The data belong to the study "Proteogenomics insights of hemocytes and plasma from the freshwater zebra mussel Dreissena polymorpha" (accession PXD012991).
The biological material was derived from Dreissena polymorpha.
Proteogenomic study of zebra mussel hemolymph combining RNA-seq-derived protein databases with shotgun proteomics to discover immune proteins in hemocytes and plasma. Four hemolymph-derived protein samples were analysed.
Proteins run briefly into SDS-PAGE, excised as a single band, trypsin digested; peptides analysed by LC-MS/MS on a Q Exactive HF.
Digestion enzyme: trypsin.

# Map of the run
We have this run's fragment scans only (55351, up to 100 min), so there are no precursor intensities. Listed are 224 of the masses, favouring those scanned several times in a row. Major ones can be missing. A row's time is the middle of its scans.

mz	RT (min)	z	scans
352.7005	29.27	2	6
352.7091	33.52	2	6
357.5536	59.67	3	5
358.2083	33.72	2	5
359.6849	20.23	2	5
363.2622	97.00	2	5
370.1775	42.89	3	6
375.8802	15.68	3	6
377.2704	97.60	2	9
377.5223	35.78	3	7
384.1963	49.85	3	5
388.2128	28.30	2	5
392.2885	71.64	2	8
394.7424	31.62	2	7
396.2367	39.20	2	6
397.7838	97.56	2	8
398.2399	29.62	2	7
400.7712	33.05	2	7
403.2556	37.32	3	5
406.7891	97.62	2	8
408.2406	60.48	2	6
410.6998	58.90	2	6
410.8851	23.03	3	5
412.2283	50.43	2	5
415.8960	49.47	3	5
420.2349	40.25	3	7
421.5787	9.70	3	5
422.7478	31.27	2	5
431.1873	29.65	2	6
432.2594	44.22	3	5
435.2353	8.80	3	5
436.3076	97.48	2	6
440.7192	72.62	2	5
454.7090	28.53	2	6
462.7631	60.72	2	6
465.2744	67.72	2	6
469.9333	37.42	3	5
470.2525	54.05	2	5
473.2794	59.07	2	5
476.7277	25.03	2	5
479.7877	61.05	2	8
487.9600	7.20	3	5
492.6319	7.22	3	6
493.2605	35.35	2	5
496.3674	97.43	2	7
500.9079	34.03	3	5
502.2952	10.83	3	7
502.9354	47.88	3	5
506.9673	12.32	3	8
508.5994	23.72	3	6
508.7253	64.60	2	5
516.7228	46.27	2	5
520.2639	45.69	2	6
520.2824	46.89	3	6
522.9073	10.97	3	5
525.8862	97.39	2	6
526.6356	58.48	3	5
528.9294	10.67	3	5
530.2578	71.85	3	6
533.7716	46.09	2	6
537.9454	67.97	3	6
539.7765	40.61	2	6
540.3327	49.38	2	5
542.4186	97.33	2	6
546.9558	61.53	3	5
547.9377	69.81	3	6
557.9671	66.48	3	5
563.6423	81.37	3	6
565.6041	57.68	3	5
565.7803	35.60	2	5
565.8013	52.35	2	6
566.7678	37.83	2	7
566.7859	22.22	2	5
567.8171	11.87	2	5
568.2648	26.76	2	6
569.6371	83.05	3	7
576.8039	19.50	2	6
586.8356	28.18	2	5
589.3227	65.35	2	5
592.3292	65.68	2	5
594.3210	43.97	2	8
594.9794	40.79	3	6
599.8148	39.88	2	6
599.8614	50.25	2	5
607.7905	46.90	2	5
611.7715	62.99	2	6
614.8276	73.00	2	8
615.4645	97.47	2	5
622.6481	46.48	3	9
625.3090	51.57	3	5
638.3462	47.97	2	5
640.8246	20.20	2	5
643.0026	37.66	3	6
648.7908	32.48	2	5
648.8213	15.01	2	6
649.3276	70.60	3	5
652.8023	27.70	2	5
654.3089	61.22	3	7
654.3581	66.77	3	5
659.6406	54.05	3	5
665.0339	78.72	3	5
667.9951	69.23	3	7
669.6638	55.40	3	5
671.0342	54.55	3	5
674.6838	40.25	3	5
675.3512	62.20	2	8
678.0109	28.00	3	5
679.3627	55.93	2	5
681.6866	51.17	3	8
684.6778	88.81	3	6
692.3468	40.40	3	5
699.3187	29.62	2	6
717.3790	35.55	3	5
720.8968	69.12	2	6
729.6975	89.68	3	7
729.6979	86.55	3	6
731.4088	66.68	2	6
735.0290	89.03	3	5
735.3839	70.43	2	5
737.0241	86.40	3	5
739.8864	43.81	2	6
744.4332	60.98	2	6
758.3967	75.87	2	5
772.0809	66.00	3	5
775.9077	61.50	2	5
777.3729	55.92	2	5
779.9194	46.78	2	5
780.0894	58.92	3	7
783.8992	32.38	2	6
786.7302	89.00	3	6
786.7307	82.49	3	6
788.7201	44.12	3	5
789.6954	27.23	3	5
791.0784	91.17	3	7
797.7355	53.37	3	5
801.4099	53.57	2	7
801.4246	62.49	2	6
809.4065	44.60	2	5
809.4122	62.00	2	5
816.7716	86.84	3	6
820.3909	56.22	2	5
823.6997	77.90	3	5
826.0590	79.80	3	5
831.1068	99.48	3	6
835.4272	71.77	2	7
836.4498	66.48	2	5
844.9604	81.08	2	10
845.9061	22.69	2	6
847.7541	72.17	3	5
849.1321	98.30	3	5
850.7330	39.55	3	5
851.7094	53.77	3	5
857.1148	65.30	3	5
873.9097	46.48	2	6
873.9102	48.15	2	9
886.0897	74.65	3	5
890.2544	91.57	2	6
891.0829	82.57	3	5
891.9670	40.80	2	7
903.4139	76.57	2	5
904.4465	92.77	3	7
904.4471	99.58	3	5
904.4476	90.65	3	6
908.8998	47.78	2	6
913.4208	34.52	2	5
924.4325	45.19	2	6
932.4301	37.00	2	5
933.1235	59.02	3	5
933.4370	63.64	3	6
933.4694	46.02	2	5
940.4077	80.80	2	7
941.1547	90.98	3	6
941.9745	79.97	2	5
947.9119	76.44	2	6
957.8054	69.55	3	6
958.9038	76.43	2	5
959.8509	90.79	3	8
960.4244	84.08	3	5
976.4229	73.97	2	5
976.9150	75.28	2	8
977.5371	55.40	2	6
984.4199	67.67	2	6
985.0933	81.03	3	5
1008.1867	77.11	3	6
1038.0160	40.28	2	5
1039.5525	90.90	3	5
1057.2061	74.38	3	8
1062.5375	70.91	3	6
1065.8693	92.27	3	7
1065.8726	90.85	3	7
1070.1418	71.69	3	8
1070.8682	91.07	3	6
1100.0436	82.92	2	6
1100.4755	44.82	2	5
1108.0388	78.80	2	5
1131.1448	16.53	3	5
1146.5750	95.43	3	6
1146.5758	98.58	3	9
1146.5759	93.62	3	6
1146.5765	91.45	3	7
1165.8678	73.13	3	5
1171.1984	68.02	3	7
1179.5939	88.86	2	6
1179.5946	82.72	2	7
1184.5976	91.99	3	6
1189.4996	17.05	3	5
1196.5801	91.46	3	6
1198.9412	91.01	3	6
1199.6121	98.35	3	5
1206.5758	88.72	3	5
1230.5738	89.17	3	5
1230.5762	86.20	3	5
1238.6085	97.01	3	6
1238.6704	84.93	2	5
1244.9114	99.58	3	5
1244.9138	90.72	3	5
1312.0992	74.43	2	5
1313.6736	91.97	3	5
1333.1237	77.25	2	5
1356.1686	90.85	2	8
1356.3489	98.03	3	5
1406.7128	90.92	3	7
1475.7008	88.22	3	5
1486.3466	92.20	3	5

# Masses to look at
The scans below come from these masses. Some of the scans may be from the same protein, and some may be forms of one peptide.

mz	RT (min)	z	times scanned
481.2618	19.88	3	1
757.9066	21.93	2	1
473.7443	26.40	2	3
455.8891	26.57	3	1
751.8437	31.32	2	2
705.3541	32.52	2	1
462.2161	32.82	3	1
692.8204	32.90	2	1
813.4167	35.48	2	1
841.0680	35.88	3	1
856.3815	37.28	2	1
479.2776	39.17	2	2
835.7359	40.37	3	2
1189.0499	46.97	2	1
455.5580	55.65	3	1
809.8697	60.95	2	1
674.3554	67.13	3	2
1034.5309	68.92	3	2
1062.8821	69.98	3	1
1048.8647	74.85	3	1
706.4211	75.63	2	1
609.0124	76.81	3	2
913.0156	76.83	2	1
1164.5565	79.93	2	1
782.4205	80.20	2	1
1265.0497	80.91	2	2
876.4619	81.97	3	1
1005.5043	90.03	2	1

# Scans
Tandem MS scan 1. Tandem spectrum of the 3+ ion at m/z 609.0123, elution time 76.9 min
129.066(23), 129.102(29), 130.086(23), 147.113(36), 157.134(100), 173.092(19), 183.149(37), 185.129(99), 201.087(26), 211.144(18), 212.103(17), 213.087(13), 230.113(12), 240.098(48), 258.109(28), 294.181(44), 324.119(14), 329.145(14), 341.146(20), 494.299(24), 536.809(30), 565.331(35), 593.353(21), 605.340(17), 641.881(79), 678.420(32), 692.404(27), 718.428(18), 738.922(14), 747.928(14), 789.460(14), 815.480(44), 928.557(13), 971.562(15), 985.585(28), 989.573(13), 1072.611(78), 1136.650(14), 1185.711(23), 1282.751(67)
Marked peaks:
147.11 y1
294.18 y2
494.30 y4
565.33 y5
678.42 y6
815.48 y7
928.56 y8
985.59 y9
1072.61 y10
536.81 y10^2
1185.71 y11
593.35 y11^2
1282.75 y12
641.88 y12^2
692.40 y13^2
185.13 b2
129.10 y1-H2O
130.09 y1-NH3
747.93 y14-NH3^2
157.13 a2
173.09 AE-CO internal
183.15 PL-CO internal
201.09 AE internal
211.14 PL internal
212.10 QT-H2O internal
230.11 QT internal
240.10 EQ-H2O internal
258.11 EQ internal
329.15 AEQ internal
605.34 PLSGLH internal
Ranked matches: {"LAEQTPLSGLHIASLFK": 0.99}
From: aldehyde dehydrogenase (NAD(+)) (DPMN_103504, A0A9D4HA63)

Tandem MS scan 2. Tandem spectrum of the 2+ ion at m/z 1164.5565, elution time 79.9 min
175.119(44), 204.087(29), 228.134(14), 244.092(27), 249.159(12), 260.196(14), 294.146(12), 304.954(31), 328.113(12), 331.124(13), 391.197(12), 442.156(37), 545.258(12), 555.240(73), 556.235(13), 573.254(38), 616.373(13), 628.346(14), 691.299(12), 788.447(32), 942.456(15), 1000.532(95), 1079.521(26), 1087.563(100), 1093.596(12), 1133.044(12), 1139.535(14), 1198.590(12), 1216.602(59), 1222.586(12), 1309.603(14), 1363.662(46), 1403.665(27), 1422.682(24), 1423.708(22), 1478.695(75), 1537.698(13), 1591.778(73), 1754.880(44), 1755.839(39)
Marked peaks:
260.20 y2
616.37 y5
788.45 y7
1000.53 y9
1087.56 y10
1216.60 y11
1363.66 y12
1478.70 y13
1591.78 y14
573.25 b5
1198.59 y11-H2O
328.11 b3-H2O
442.16 b4-H2O
555.24 b5-H2O
545.26 a5
228.13 NL internal
244.09 EN internal
331.12 SEN internal
391.20 NLY internal
Ranked matches: {"ESENLYLDFESPDTANELLK selected as M+1": 0.99}
From: Nucleolar protein 58 (DPMN_188013, A0A9D4DPC5)

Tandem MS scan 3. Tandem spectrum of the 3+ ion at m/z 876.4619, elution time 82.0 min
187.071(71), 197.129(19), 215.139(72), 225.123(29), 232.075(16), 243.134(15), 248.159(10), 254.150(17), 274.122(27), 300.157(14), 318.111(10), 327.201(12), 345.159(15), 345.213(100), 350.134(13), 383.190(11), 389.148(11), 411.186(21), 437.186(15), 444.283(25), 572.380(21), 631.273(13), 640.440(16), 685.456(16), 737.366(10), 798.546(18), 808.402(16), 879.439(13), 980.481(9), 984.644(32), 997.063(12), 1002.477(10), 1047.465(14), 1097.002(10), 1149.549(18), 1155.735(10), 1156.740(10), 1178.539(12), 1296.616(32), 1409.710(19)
Marked peaks:
248.16 y2
345.21 y3
444.28 y4
572.38 y5
685.46 y6
798.55 y7
984.64 y9
1155.74 y10
243.13 b2
300.16 b3
327.20 y3-H2O
225.12 b2-H2O
411.19 b4-H2O
631.27 b6-H2O
215.14 a2
187.07 GE internal
197.13 VP internal
318.11 GME internal
350.13 GEY internal
389.15 GMEA internal
1156.74 y10 13C
Ranked matches: {"ELGEYGMEAYTEVK[Carbamyl]SVIIKVPTK": 0.40}
From: aldehyde dehydrogenase (NAD(+)) (DPMN_103504, A0A9D4HA63), if the peptide is right

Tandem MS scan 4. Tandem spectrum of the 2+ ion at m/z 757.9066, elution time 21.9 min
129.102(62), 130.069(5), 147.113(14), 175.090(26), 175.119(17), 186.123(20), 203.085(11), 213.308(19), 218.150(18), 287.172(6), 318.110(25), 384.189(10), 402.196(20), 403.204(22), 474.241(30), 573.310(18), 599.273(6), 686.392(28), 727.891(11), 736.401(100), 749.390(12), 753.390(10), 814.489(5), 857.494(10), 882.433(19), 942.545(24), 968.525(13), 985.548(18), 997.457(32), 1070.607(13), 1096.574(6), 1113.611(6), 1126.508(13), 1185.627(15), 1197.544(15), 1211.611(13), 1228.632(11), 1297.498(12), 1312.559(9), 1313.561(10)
Marked peaks:
175.12 y1
403.20 y4
474.24 y5
573.31 y6
686.39 y7
857.49 y8
985.55 y10
1113.61 y11
1228.63 y12
287.17 b3
402.20 b4
968.53 y10-NH3
1096.57 y11-NH3
1211.61 y12-NH3
384.19 b4-H2O
749.39 precursor-NH3^2
Ranked matches: {"TGKDQGAK[Carbamyl]LVAGGNR": 0.80}
From: aldehyde dehydrogenase (NAD(+)) (DPMN_103504, A0A9D4HA63), if the peptide is right

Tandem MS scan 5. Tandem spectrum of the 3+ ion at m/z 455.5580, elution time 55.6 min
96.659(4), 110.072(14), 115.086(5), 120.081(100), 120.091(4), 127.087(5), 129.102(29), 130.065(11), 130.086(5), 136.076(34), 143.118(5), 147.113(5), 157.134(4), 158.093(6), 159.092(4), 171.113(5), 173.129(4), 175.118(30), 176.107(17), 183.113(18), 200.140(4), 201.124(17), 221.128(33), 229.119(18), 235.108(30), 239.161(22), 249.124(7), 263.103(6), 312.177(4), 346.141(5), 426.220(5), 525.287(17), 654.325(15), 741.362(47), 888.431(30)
Marked peaks:
175.12 y1
312.18 y2
426.22 y3
525.29 y4
654.33 y5
741.36 y6
888.43 y7
229.12 b2
158.09 y1-NH3
201.12 a2
221.13 FT-CO internal
235.11 FS internal
249.12 FT internal
263.10 DF internal
110.07 imm(H)
120.08 imm(F)
Ranked matches: {"LDFTFSEVNHR": 0.99}
From: Son of sevenless (DPMN_095605, A0A9D4R3Z7)

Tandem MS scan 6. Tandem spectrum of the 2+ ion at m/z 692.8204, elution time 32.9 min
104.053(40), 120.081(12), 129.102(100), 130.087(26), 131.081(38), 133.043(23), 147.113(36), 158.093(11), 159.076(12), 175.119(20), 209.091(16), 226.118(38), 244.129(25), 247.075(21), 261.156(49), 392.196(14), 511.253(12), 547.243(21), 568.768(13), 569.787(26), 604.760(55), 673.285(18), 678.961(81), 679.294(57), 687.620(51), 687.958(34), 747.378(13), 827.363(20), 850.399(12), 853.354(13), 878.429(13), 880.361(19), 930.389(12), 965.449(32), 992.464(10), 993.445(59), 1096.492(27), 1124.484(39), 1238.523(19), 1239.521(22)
Marked peaks:
147.11 y1
261.16 y2
392.20 y3
569.79 y10^2
247.08 b2
880.36 b8
993.45 b9
1124.48 b10
1238.52 b11
129.10 y1-H2O
130.09 y1-NH3
244.13 y2-NH3
965.45 a9
1096.49 a10
104.05 imm(M)
1239.52 b11 13C
Ranked matches: {"MDAGERGYLMNK": 0.90}
From: aldehyde dehydrogenase (NAD(+)) (DPMN_103504, A0A9D4HA63)

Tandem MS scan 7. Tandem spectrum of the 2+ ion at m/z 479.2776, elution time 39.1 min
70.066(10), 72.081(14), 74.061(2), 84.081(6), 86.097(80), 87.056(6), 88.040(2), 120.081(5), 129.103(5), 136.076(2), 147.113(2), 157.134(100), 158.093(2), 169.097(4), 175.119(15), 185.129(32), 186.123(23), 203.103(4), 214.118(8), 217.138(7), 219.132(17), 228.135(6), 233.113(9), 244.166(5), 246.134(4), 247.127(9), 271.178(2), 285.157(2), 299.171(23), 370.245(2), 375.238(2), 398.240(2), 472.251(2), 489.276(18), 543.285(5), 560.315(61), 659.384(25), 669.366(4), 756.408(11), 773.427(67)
Marked peaks:
175.12 y1
375.24 y3
489.28 y4
560.32 y5
659.38 y6
773.43 y7
185.13 b2
299.17 b3
398.24 b4
158.09 y1-NH3
472.25 y4-NH3
543.29 y5-NH3
756.41 y7-NH3
157.13 a2
271.18 a3
370.25 a4
186.12 NV-CO internal
214.12 NV internal
228.14 IN internal
285.16 NVA internal
72.08 imm(V)
86.10 imm(L/I)
87.06 imm(N)
Ranked matches: {"AINVANSLR": 0.99}
From: aldehyde dehydrogenase (NAD(+)) (DPMN_103504, A0A9D4HA63)

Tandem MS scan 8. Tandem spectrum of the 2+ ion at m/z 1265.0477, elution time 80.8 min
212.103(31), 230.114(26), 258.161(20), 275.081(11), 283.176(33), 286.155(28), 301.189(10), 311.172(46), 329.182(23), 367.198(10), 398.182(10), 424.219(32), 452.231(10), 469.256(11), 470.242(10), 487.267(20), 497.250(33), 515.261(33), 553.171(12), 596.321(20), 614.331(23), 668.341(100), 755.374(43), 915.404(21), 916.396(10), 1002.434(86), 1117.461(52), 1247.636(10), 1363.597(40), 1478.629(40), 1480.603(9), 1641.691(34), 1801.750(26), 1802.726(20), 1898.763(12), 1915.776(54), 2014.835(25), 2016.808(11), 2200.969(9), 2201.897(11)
Marked peaks:
367.20 y3
424.22 y4
668.34 y6
755.37 y7
915.40 y8
1002.43 y9
1117.46 y10
1363.60 y12
1478.63 y13
1641.69 y14
1915.78 y16
2014.84 y17
230.11 b3
329.18 b4
515.26 b5
614.33 b6
212.10 b3-H2O
311.17 b4-H2O
497.25 b5-H2O
596.32 b6-H2O
2201.90 b20-H2O
301.19 a4
487.27 a5
258.16 VW-CO internal
275.08 NC[Carbamidomethyl] internal
286.16 VW internal
553.17 NC[Carbamidomethyl]YD internal
Ranked matches: {"AGTVWVNC[Carbamidomethyl]YDVFDSC[Carbamidomethyl]SPFGGYK": 0.99}
From: aldehyde dehydrogenase (NAD(+)) (DPMN_103504, A0A9D4HA63)

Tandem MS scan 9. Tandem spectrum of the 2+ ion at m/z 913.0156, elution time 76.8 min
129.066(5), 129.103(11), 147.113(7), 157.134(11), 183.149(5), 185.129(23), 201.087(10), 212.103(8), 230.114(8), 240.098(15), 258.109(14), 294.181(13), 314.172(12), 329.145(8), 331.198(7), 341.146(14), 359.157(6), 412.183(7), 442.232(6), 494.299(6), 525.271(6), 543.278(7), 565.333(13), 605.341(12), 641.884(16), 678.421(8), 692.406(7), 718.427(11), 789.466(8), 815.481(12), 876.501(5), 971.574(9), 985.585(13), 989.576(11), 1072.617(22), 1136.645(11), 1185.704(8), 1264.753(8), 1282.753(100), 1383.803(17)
Same neutral mass as scan 1, at another charge and at about the same time. Shared peaks include scan 1's y6, y7, y9, y10, y11, y12, y12^2 and y13^2.
Marked peaks:
147.11 y1
294.18 y2
494.30 y4
565.33 y5
678.42 y6
815.48 y7
985.59 y9
1072.62 y10
1185.70 y11
1282.75 y12
641.88 y12^2
1383.80 y13
692.41 y13^2
185.13 b2
314.17 b3
442.23 b4
543.28 b5
129.10 y1-H2O
1264.75 y12-H2O
525.27 b5-H2O
157.13 a2
201.09 AE internal
212.10 QT-H2O internal
230.11 QT internal
240.10 EQ-H2O internal
258.11 EQ internal
329.15 AEQ internal
341.15 EQT-H2O internal
359.16 EQT internal
605.34 PLSGLH internal
Ranked matches: {"LAEQTPLSGLHIASLFK": 0.99}
From: aldehyde dehydrogenase (NAD(+)) (DPMN_103504, A0A9D4HA63)

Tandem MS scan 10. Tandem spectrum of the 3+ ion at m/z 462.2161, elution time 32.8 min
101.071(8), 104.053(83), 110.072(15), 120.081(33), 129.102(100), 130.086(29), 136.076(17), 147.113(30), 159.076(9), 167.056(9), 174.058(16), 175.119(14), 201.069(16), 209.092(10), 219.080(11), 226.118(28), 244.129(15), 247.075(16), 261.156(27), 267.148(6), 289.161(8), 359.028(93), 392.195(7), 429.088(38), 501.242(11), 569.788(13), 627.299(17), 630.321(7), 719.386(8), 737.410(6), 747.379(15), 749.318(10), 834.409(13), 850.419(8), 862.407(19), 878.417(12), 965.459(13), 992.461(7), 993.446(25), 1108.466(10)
Same neutral mass as scan 6, at another charge and at about the same time. Recurring here: scan 6's b2, b9, y1, y2, y3 and y10^2.
Marked peaks:
147.11 y1
261.16 y2
392.20 y3
569.79 y10^2
627.30 y11^2
247.08 b2
993.45 b9
129.10 y1-H2O
130.09 y1-NH3
244.13 y2-NH3
219.08 a2
104.05 imm(M)
136.08 imm(Y)
Ranked matches: {"MDAGERGYLMNK": 0.90}
From: aldehyde dehydrogenase (NAD(+)) (DPMN_103504, A0A9D4HA63)

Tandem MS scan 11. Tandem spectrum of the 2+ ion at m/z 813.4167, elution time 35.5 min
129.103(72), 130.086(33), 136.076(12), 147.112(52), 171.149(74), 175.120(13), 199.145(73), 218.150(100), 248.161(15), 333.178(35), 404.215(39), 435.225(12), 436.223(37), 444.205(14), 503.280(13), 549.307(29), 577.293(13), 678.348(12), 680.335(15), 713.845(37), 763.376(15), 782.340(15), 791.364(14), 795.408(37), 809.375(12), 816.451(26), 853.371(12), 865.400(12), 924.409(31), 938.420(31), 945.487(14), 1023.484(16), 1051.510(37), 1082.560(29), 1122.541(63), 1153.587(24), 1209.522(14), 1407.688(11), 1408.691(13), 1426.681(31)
Marked peaks:
147.11 y1
218.15 y2
333.18 y3
404.22 y4
503.28 y5
816.45 y8
945.49 y9
1082.56 y10
1153.59 y11
577.29 y11^2
1426.68 y14
713.85 y14^2
763.38 y15^2
199.15 b2
680.34 b7
809.38 b8
938.42 b9
1051.51 b10
1122.54 b11
1407.69 b14
129.10 y1-H2O
130.09 y1-NH3
1408.69 y14-H2O
791.36 b8-H2O
171.15 a2
Ranked matches: {"VVASDAHEELAVADAK selected as M+1": 0.99}
From: Nucleolar protein 58 (DPMN_188013, A0A9D4DPC5)

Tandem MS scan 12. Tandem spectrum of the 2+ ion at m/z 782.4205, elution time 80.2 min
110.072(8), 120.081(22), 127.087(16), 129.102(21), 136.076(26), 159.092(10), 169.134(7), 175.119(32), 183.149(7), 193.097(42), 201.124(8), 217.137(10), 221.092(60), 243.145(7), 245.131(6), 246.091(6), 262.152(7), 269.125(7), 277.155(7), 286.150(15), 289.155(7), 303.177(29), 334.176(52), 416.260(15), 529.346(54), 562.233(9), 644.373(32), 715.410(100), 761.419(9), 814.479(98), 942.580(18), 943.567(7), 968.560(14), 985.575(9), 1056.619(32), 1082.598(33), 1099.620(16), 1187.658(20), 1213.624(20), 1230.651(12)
Marked peaks:
175.12 y1
303.18 y2
416.26 y3
529.35 y4
644.37 y5
715.41 y6
814.48 y7
985.58 y8
1099.62 y9
1230.65 y10
221.09 b2
334.18 b3
286.15 y2-NH3
968.56 y8-NH3
1082.60 y9-NH3
562.23 b5-NH3
193.10 a2
217.14 LM-CO internal
245.13 LM internal
246.09 MN internal
277.16 YL internal
136.08 imm(Y)
Ranked matches: {"GYLMNK[Carbamyl]VADLIQR": 0.90}
From: aldehyde dehydrogenase (NAD(+)) (DPMN_103504, A0A9D4HA63)

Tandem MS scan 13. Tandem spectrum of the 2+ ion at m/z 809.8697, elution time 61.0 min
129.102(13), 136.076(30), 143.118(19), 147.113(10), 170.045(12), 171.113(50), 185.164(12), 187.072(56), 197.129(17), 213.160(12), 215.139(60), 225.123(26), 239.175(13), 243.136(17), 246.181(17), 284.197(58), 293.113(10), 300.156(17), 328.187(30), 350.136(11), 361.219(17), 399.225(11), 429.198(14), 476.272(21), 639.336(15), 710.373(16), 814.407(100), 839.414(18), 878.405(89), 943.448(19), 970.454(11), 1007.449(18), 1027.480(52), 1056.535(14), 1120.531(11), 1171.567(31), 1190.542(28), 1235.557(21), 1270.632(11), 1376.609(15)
Marked peaks:
147.11 y1
246.18 y2
476.27 y4
639.34 y5
710.37 y6
839.41 y7
970.45 y8
1027.48 y9
1190.54 y10
1376.61 y12
243.14 b2
300.16 b3
429.20 b4
129.10 y1-H2O
225.12 b2-H2O
215.14 a2
350.14 GEY internal
136.08 imm(Y)
Ranked matches: {"ELGEYGMEAYTEVK": 0.99}
From: aldehyde dehydrogenase (NAD(+)) (DPMN_103504, A0A9D4HA63)
Apparently also in the isolation window: AVLVDLEPGTM[Oxidation]DSVR (2+), giving b2 171.11, b3 284.20, y3 361.22, y8 878.41, y9 1007.45, y10 1120.53, y11 1235.56

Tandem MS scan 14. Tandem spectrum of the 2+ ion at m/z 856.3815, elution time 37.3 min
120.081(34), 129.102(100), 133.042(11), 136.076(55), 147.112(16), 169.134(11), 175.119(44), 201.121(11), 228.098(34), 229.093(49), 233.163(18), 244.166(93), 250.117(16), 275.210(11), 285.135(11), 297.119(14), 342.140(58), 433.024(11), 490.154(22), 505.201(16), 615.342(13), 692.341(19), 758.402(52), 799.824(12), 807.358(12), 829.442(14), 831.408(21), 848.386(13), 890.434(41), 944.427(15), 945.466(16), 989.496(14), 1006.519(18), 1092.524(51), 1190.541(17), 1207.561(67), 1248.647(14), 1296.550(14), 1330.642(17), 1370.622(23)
Marked peaks:
147.11 y1
244.17 y2
615.34 y5
831.41 y7
945.47 y8
1092.52 y9
1207.56 y10
1370.62 y11
228.10 b2
342.14 b3
505.20 b4
129.10 y1-H2O
1190.54 y10-NH3
229.09 NN internal
120.08 imm(F)
136.08 imm(Y)
Ranked matches: {"[Acetyl]-ANNYDFNSEENKPK": 0.99}
From: Son of sevenless (DPMN_095605, A0A9D4R3Z7)

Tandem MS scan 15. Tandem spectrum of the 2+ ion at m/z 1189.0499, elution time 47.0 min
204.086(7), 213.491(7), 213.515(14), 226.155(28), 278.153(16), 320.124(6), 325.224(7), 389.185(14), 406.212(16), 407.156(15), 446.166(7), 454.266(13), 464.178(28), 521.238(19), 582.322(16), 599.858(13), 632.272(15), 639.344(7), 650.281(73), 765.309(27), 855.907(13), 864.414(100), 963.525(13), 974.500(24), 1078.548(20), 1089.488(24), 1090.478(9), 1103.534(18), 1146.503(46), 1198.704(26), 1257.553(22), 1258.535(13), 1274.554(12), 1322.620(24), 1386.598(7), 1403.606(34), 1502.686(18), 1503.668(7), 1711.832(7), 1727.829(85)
Marked peaks:
278.15 y2
406.21 y3
521.24 y4
765.31 y6
1089.49 y9
1146.50 y10
1274.55 y11
1403.61 y12
1502.69 y13
650.28 b7
974.50 b10
1103.53 b11
1727.83 b17
864.41 b17^2
389.19 y3-NH3
1257.55 y11-NH3
1386.60 y12-NH3
632.27 b7-H2O
855.91 b17-NH3^2
226.16 PK internal
320.12 GFD internal
325.22 PKV internal
407.16 SGFD internal
454.27 PKVE internal
582.32 PKVEQ internal
639.34 PKVEQG internal
Ranked matches: {"SVGSGFDPKVEQGPQVDEDQMK": 0.99}
From: aldehyde dehydrogenase (NAD(+)) (DPMN_103504, A0A9D4HA63)

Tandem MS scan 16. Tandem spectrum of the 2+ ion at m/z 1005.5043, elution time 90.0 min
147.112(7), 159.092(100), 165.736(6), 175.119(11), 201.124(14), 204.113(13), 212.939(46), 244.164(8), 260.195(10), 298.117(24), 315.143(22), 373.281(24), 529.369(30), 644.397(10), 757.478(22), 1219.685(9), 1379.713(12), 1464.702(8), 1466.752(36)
Marked peaks:
147.11 y1
260.20 y2
373.28 y3
529.37 y5
644.40 y6
757.48 y7
1219.69 y11
1379.71 y12
1466.75 y13
201.12 a2
315.14 WQ internal
159.09 imm(W)
Ranked matches: {"DIWQSC[Carbamidomethyl]SDFILDGVLLK selected as M+1": 0.98}
From: Son of sevenless (DPMN_095605, A0A9D4R3Z7)

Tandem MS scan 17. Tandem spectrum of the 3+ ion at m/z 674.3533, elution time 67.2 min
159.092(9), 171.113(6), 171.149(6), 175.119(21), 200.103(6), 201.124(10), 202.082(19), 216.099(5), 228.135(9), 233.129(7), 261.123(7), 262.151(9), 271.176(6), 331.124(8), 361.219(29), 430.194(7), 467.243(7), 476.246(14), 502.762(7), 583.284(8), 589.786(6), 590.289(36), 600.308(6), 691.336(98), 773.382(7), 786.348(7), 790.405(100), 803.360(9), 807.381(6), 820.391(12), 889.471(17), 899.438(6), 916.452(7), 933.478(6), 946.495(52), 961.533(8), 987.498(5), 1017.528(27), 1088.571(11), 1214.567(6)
Marked peaks:
175.12 y1
262.15 y2
361.22 y3
476.25 y4
590.29 y5
691.34 y6
790.41 y7
889.47 y8
946.50 y9
1017.53 y10
1088.57 y11
202.08 b2
600.31 b5
820.39 b7
933.48 b8
467.24 b8^2
502.76 b9^2
773.38 y7-NH3
583.28 b5-NH3
803.36 b7-NH3
916.45 b8-NH3
171.11 GL internal
200.10 AAG internal
201.12 VT internal
216.10 TN internal
228.14 NL internal
331.12 TND internal
430.19 VTND internal
Ranked matches: {"SNLNK[Carbamyl]YGLAAGVVTNDVSR": 0.90}
From: aldehyde dehydrogenase (NAD(+)) (DPMN_103504, A0A9D4HA63)

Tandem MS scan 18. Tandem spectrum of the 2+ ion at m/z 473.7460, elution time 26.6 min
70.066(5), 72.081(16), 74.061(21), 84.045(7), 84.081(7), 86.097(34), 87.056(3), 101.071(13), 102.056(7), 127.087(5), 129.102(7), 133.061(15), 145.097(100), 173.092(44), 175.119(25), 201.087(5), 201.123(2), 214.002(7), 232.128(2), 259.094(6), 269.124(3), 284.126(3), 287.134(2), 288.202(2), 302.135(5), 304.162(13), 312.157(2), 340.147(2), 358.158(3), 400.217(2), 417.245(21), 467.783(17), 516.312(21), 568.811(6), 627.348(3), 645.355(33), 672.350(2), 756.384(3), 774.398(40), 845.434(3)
Marked peaks:
175.12 y1
304.16 y2
417.25 y3
516.31 y4
645.36 y5
774.40 y6
845.43 y7
173.09 b2
302.14 b3
287.13 y2-NH3
400.22 y3-NH3
627.35 y5-H2O
756.38 y6-H2O
284.13 b3-H2O
74.06 a1
145.10 a2
201.09 AE internal
259.09 EE internal
340.15 EEV-H2O internal
358.16 EEV internal
72.08 imm(V)
84.05 imm(E-H2O)
86.10 imm(L/I)
102.06 imm(E)
Ranked matches: {"TAEEVIER": 0.99}
From: aldehyde dehydrogenase (NAD(+)) (DPMN_103504, A0A9D4HA63)

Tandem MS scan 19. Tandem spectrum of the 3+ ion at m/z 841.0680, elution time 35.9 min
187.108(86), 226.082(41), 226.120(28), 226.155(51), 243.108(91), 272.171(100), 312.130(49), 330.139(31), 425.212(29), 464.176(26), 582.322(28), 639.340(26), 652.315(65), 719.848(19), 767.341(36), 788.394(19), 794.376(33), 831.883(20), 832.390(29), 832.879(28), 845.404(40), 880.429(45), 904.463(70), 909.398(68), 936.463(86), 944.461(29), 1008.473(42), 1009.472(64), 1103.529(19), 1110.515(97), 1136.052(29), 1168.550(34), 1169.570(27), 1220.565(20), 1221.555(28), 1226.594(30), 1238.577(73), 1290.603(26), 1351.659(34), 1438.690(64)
Against scan 15, this peptide measures about 144.10 Da heavier. Recurring here: scan 15's b11. Shifted by that mass: scan 15's y6 to 909.40 (y7 here), y10 to 1290.60 (y11 here).
Marked peaks:
794.38 y6
909.40 y7
1008.47 y8
1290.60 y11
936.46 y16^2
187.11 b2
1103.53 b11
845.40 y7-CH4SO
904.46 y16-CH4SO^2
226.12 b3-H2O
582.32 PKVEQ internal
Ranked matches: {"SVGSGFDPKVEQGPQVDEDQM[Oxidation]KK": 0.90}
From: aldehyde dehydrogenase (NAD(+)) (DPMN_103504, A0A9D4HA63)

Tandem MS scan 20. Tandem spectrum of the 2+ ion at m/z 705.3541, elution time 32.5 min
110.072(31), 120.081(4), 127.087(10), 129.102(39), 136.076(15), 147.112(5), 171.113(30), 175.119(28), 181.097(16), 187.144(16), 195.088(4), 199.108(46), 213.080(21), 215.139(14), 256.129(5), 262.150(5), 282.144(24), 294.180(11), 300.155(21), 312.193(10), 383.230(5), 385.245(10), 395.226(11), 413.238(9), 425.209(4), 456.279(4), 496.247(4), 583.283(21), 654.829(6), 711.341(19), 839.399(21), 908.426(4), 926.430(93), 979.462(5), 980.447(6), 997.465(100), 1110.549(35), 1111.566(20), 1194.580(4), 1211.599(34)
Marked peaks:
175.12 y1
262.15 y2
425.21 y3
496.25 y4
583.28 y5
711.34 y6
839.40 y7
926.43 y8
997.47 y9
1110.55 y10
1211.60 y11
654.83 y12^2
199.11 b2
300.16 b3
413.24 b4
908.43 y8-H2O
979.46 y9-H2O
980.45 y9-NH3
1194.58 y11-NH3
181.10 b2-H2O
282.14 b3-H2O
395.23 b4-H2O
171.11 a2
385.25 a4
187.14 TL-CO internal
215.14 TL internal
294.18 PTL-H2O internal
312.19 PTL internal
383.23 PTLA internal
136.08 imm(Y)
Ranked matches: {"TPTLASQQSAYSR": 0.99}
From: Son of sevenless (DPMN_095605, A0A9D4R3Z7)

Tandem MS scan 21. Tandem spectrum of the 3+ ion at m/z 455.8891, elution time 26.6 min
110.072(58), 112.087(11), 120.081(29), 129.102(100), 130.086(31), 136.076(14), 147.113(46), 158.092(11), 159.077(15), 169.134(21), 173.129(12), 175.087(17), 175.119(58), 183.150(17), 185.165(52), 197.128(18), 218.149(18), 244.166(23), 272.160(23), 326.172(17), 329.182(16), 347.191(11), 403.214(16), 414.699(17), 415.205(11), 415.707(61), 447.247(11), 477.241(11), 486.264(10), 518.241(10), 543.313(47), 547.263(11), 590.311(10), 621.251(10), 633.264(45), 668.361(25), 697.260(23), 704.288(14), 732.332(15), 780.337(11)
Marked peaks:
147.11 y1
218.15 y2
347.19 y3
543.31 y5
272.16 y5^2
621.25 b5
129.10 y1-H2O
130.09 y1-NH3
329.18 y3-H2O
704.29 b6-H2O
326.17 PVE internal
120.08 imm(F)
Ranked matches: {"KFDDDTTPVEAK": 0.90}
From: Nucleolar protein 58 (DPMN_188013, A0A9D4DPC5)

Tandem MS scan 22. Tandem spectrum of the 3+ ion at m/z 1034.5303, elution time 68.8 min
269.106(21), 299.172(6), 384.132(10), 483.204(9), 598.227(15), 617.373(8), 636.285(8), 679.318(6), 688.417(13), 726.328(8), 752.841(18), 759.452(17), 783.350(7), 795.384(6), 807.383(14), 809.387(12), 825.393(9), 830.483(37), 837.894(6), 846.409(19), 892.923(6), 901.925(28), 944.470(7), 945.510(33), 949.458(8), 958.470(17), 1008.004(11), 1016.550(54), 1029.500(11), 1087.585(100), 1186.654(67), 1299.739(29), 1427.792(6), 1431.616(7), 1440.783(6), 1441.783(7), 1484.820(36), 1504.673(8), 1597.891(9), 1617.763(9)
Marked peaks:
617.37 y5
688.42 y6
759.45 y7
830.48 y8
945.51 y9
1016.55 y10
1087.59 y11
1186.65 y12
1299.74 y13
1427.79 y14
1484.82 y15
1597.89 y16
269.11 b2
384.13 b3
483.20 b4
598.23 b5
726.33 b6
825.39 b7
1504.67 b14
752.84 b14^2
1617.76 b15
809.39 b15^2
837.89 b16^2
901.93 b17^2
958.47 b18^2
1008.00 b19^2
807.38 b7-H2O
679.32 b13-H2O^2
892.92 b17-H2O^2
949.46 b18-H2O^2
299.17 IGQ internal
Ranked matches: {"HMDVDKVGFTGSTEIGQLVAADAAASNLKR": 0.99}
From: aldehyde dehydrogenase (NAD(+)) (DPMN_103504, A0A9D4HA63)

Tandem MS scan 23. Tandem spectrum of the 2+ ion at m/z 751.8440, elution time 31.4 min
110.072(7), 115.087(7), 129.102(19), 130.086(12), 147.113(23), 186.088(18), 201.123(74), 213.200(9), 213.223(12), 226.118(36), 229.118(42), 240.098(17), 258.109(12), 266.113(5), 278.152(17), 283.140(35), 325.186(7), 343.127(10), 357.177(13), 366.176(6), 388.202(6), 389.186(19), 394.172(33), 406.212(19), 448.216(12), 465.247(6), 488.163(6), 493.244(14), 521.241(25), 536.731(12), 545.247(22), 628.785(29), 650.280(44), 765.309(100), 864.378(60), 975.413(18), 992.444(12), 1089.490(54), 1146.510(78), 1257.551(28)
Relative to scan 15, this peptide measures about 874.41 Da lighter. Recurring here: that scan's y2, y3, y4, y6, y9 and y10. Shifted by that mass: that scan's b11 to 229.12 (b2 here).
Marked peaks:
147.11 y1
278.15 y2
406.21 y3
521.24 y4
650.28 y5
765.31 y6
864.38 y7
992.44 y8
1089.49 y9
545.25 y9^2
1146.51 y10
229.12 b2
357.18 b3
129.10 y1-H2O
130.09 y1-NH3
388.20 y3-H2O
389.19 y3-NH3
975.41 y8-NH3
536.73 y9-NH3^2
1257.55 y11-NH3
628.79 y11-H2O^2
493.24 b5-H2O
201.12 a2
186.09 QG internal
226.12 PQ internal
240.10 EQ-H2O internal
258.11 EQ internal
283.14 QGP internal
325.19 PQV internal
488.16 DEDQ internal
Ranked matches: {"VEQGPQVDEDQMK": 0.99}
From: aldehyde dehydrogenase (NAD(+)) (DPMN_103504, A0A9D4HA63)

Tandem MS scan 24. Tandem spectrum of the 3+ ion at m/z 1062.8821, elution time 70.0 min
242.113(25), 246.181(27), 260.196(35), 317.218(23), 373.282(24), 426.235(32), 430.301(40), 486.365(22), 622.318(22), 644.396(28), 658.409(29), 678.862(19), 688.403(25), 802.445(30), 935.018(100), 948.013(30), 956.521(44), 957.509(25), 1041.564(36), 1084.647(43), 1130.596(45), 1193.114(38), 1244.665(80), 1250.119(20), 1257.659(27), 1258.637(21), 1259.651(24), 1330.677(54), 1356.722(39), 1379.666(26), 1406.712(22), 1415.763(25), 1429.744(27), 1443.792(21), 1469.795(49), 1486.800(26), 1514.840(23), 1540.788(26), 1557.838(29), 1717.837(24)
Marked peaks:
246.18 y2
317.22 y3
430.30 y4
644.40 y6
1130.60 y11
1259.65 y12
1330.68 y13
1429.74 y14
1717.84 y16
1193.11 y23^2
1250.12 y24^2
688.40 b6
802.45 b7
1257.66 b12
1356.72 b13
678.86 b13^2
1469.80 b14
1540.79 y15-NH3
426.24 PTIN internal
Ranked matches: {"KTFPTINPATGEVIC[Carbamidomethyl]QVAEGDKADVDLAVK": 0.90}
From: aldehyde dehydrogenase (NAD(+)) (DPMN_103504, A0A9D4HA63)

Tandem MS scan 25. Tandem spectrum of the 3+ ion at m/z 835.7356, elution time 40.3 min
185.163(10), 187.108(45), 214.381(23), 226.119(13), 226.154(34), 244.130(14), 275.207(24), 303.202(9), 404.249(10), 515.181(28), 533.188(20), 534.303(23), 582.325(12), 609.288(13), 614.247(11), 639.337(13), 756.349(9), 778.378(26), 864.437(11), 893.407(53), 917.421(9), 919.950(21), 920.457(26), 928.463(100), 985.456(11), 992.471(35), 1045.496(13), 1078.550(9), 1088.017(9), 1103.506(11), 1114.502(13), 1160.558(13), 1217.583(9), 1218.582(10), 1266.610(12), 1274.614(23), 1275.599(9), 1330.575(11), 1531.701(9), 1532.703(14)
Compared with scan 19, the neutral mass is about 16.00 Da lighter. The peaks in common include that scan's b2. Moved by the same mass, divided by the ion's charge: scan 19's y6 to 778.38, y7 to 893.41, y8 to 992.47, y11 to 1274.61, y16^2 to 928.46.
Marked peaks:
275.21 y2
534.30 y4
778.38 y6
893.41 y7
992.47 y8
1217.58 y10
609.29 y10^2
1274.61 y11
1531.70 y13
928.46 y16^2
1088.02 y19^2
187.11 b2
244.13 b3
1103.51 y9-NH3
919.95 y16-NH3^2
226.12 b3-H2O
226.15 PK internal
582.33 PKVEQ internal
920.46 y16-NH3^2 13C
1218.58 y10 13C
1532.70 y13 13C
Ranked matches: {"SVGSGFDPKVEQGPQVDEDQMKK": 0.99}
From: aldehyde dehydrogenase (NAD(+)) (DPMN_103504, A0A9D4HA63)

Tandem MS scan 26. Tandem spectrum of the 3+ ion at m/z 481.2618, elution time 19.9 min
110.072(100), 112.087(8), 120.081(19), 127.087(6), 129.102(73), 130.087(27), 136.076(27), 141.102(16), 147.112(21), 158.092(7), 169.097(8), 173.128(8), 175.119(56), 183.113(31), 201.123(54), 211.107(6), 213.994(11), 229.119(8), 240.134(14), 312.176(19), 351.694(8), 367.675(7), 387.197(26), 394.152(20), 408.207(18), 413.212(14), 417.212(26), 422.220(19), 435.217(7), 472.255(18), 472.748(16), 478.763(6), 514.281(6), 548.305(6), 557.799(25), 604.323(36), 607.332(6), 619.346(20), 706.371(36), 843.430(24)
Marked peaks:
175.12 y1
312.18 y2
548.31 y4
619.35 y5
706.37 y6
843.43 y7
422.22 y7^2
478.76 y8^2
514.28 y9^2
557.80 y10^2
607.33 y11^2
229.12 b2
158.09 y1-NH3
413.21 y7-H2O^2
211.11 b2-H2O
201.12 a2
110.07 imm(H)
112.09 imm(R-NH3)
Ranked matches: {"EVVSALHSAHVHR": 0.99}
From: Son of sevenless (DPMN_095605, A0A9D4R3Z7)

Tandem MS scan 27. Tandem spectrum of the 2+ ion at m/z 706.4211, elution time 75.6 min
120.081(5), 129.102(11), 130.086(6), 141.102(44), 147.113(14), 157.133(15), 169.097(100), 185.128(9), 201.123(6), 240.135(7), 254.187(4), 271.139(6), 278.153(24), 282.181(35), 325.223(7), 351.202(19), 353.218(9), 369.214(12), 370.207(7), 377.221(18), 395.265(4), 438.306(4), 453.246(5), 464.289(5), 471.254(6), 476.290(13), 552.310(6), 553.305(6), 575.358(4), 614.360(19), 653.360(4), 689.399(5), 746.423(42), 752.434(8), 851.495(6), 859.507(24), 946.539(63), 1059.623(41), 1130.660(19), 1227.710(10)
Marked peaks:
147.11 y1
278.15 y2
377.22 y3
476.29 y4
575.36 y5
689.40 y6
746.42 y7
859.51 y8
946.54 y9
1059.62 y10
1130.66 y11
1227.71 y12
614.36 y12^2
185.13 b2
282.18 b3
353.22 b4
129.10 y1-H2O
130.09 y1-NH3
157.13 a2
254.19 a3
325.22 a4
141.10 AP-CO internal
169.10 AP internal
201.12 LS internal
240.14 APA internal
271.14 GNV internal
369.21 PALS internal
370.21 GNVV internal
Ranked matches: {"LAPALSLGNVVVMK": 0.99}
From: aldehyde dehydrogenase (NAD(+)) (DPMN_103504, A0A9D4HA63)

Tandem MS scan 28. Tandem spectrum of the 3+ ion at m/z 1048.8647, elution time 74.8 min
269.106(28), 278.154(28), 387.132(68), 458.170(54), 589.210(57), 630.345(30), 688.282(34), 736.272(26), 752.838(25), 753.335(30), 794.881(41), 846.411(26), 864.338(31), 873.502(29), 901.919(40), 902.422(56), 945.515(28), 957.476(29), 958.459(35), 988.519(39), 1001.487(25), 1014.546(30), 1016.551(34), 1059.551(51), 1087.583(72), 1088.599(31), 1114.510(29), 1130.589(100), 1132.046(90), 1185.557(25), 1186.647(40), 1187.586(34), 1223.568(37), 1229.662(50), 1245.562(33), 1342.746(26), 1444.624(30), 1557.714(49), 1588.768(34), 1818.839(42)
Marked peaks:
988.52 y9
1059.55 y10
1130.59 y11
1229.66 y12
1342.75 y13
269.11 b2
752.84 b14^2
901.92 b17^2
958.46 b18^2
753.34 b14^2 13C
902.42 b17^2 13C
Ranked matches: {"HMDVDKVGFTGSTEIGQLVAADAAASNLK[Carbamyl]R": 0.40}
From: aldehyde dehydrogenase (NAD(+)) (DPMN_103504, A0A9D4HA63), if the peptide is right

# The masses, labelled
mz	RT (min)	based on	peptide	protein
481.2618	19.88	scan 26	EVVSALHSAHVHR	Son of sevenless (A0A9D4R3Z7)
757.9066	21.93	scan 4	TGKDQGAK[Carbamyl]LVAGGNR (uncertain)	aldehyde dehydrogenase (NAD(+)) (A0A9D4HA63), if the peptide is right
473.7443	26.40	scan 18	TAEEVIER	aldehyde dehydrogenase (NAD(+)) (A0A9D4HA63)
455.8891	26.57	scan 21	KFDDDTTPVEAK	Nucleolar protein 58 (A0A9D4DPC5)
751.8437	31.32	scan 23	VEQGPQVDEDQMK	aldehyde dehydrogenase (NAD(+)) (A0A9D4HA63)
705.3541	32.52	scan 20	TPTLASQQSAYSR	Son of sevenless (A0A9D4R3Z7)
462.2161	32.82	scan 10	MDAGERGYLMNK	aldehyde dehydrogenase (NAD(+)) (A0A9D4HA63)
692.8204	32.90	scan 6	MDAGERGYLMNK	aldehyde dehydrogenase (NAD(+)) (A0A9D4HA63)
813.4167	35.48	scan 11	VVASDAHEELAVADAK selected as M+1	Nucleolar protein 58 (A0A9D4DPC5)
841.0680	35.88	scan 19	SVGSGFDPKVEQGPQVDEDQM[Oxidation]KK	aldehyde dehydrogenase (NAD(+)) (A0A9D4HA63)
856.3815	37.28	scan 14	[Acetyl]-ANNYDFNSEENKPK	Son of sevenless (A0A9D4R3Z7)
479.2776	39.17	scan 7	AINVANSLR	aldehyde dehydrogenase (NAD(+)) (A0A9D4HA63)
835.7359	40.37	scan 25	SVGSGFDPKVEQGPQVDEDQMKK	aldehyde dehydrogenase (NAD(+)) (A0A9D4HA63)
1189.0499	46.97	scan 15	SVGSGFDPKVEQGPQVDEDQMK	aldehyde dehydrogenase (NAD(+)) (A0A9D4HA63)
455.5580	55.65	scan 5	LDFTFSEVNHR	Son of sevenless (A0A9D4R3Z7)
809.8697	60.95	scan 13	ELGEYGMEAYTEVK	aldehyde dehydrogenase (NAD(+)) (A0A9D4HA63)
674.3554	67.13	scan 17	SNLNK[Carbamyl]YGLAAGVVTNDVSR	aldehyde dehydrogenase (NAD(+)) (A0A9D4HA63)
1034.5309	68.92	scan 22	HMDVDKVGFTGSTEIGQLVAADAAASNLKR	aldehyde dehydrogenase (NAD(+)) (A0A9D4HA63)
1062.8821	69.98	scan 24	KTFPTINPATGEVIC[Carbamidomethyl]QVAEGDKADVDLAVK	aldehyde dehydrogenase (NAD(+)) (A0A9D4HA63)
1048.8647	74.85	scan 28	HMDVDKVGFTGSTEIGQLVAADAAASNLK[Carbamyl]R (only a guess)	aldehyde dehydrogenase (NAD(+)) (A0A9D4HA63), if the peptide is right
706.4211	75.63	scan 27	LAPALSLGNVVVMK	aldehyde dehydrogenase (NAD(+)) (A0A9D4HA63)
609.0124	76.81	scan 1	LAEQTPLSGLHIASLFK	aldehyde dehydrogenase (NAD(+)) (A0A9D4HA63)
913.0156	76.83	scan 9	LAEQTPLSGLHIASLFK	aldehyde dehydrogenase (NAD(+)) (A0A9D4HA63)
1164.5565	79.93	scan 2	ESENLYLDFESPDTANELLK selected as M+1	Nucleolar protein 58 (A0A9D4DPC5)
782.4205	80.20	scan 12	GYLMNK[Carbamyl]VADLIQR	aldehyde dehydrogenase (NAD(+)) (A0A9D4HA63)
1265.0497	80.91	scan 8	AGTVWVNC[Carbamidomethyl]YDVFDSC[Carbamidomethyl]SPFGGYK	aldehyde dehydrogenase (NAD(+)) (A0A9D4HA63)
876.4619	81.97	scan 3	ELGEYGMEAYTEVK[Carbamyl]SVIIKVPTK (only a guess)	aldehyde dehydrogenase (NAD(+)) (A0A9D4HA63), if the peptide is right
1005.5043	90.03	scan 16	DIWQSC[Carbamidomethyl]SDFILDGVLLK selected as M+1	Son of sevenless (A0A9D4R3Z7)

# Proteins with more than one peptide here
- Scans 1, 6, 7, 8, 9, 10, 12, 13, 15, 17, 18, 19, 22, 23, 24, 25 and 27: 14 peptides of aldehyde dehydrogenase (NAD(+)) (DPMN_103504, A0A9D4HA63). These scans cover residues 55-84, 99-117, 199-229, 255-284, 350-372, 432-489 and 496-509 of its 520 residues. Scans 3, 4 and 28 may belong here too.
- Scans 2, 11 and 21: 3 peptides of Nucleolar protein 58 (DPMN_188013, A0A9D4DPC5). These scans cover residues 24-43, 79-94 and 444-455 of its 526 residues.
- Scans 5, 14, 16, 20 and 26: 5 peptides of Son of sevenless (DPMN_095605, A0A9D4R3Z7). These scans cover residues 2-15, 431-447, 870-893 and 1215-1227 of its 1306 residues.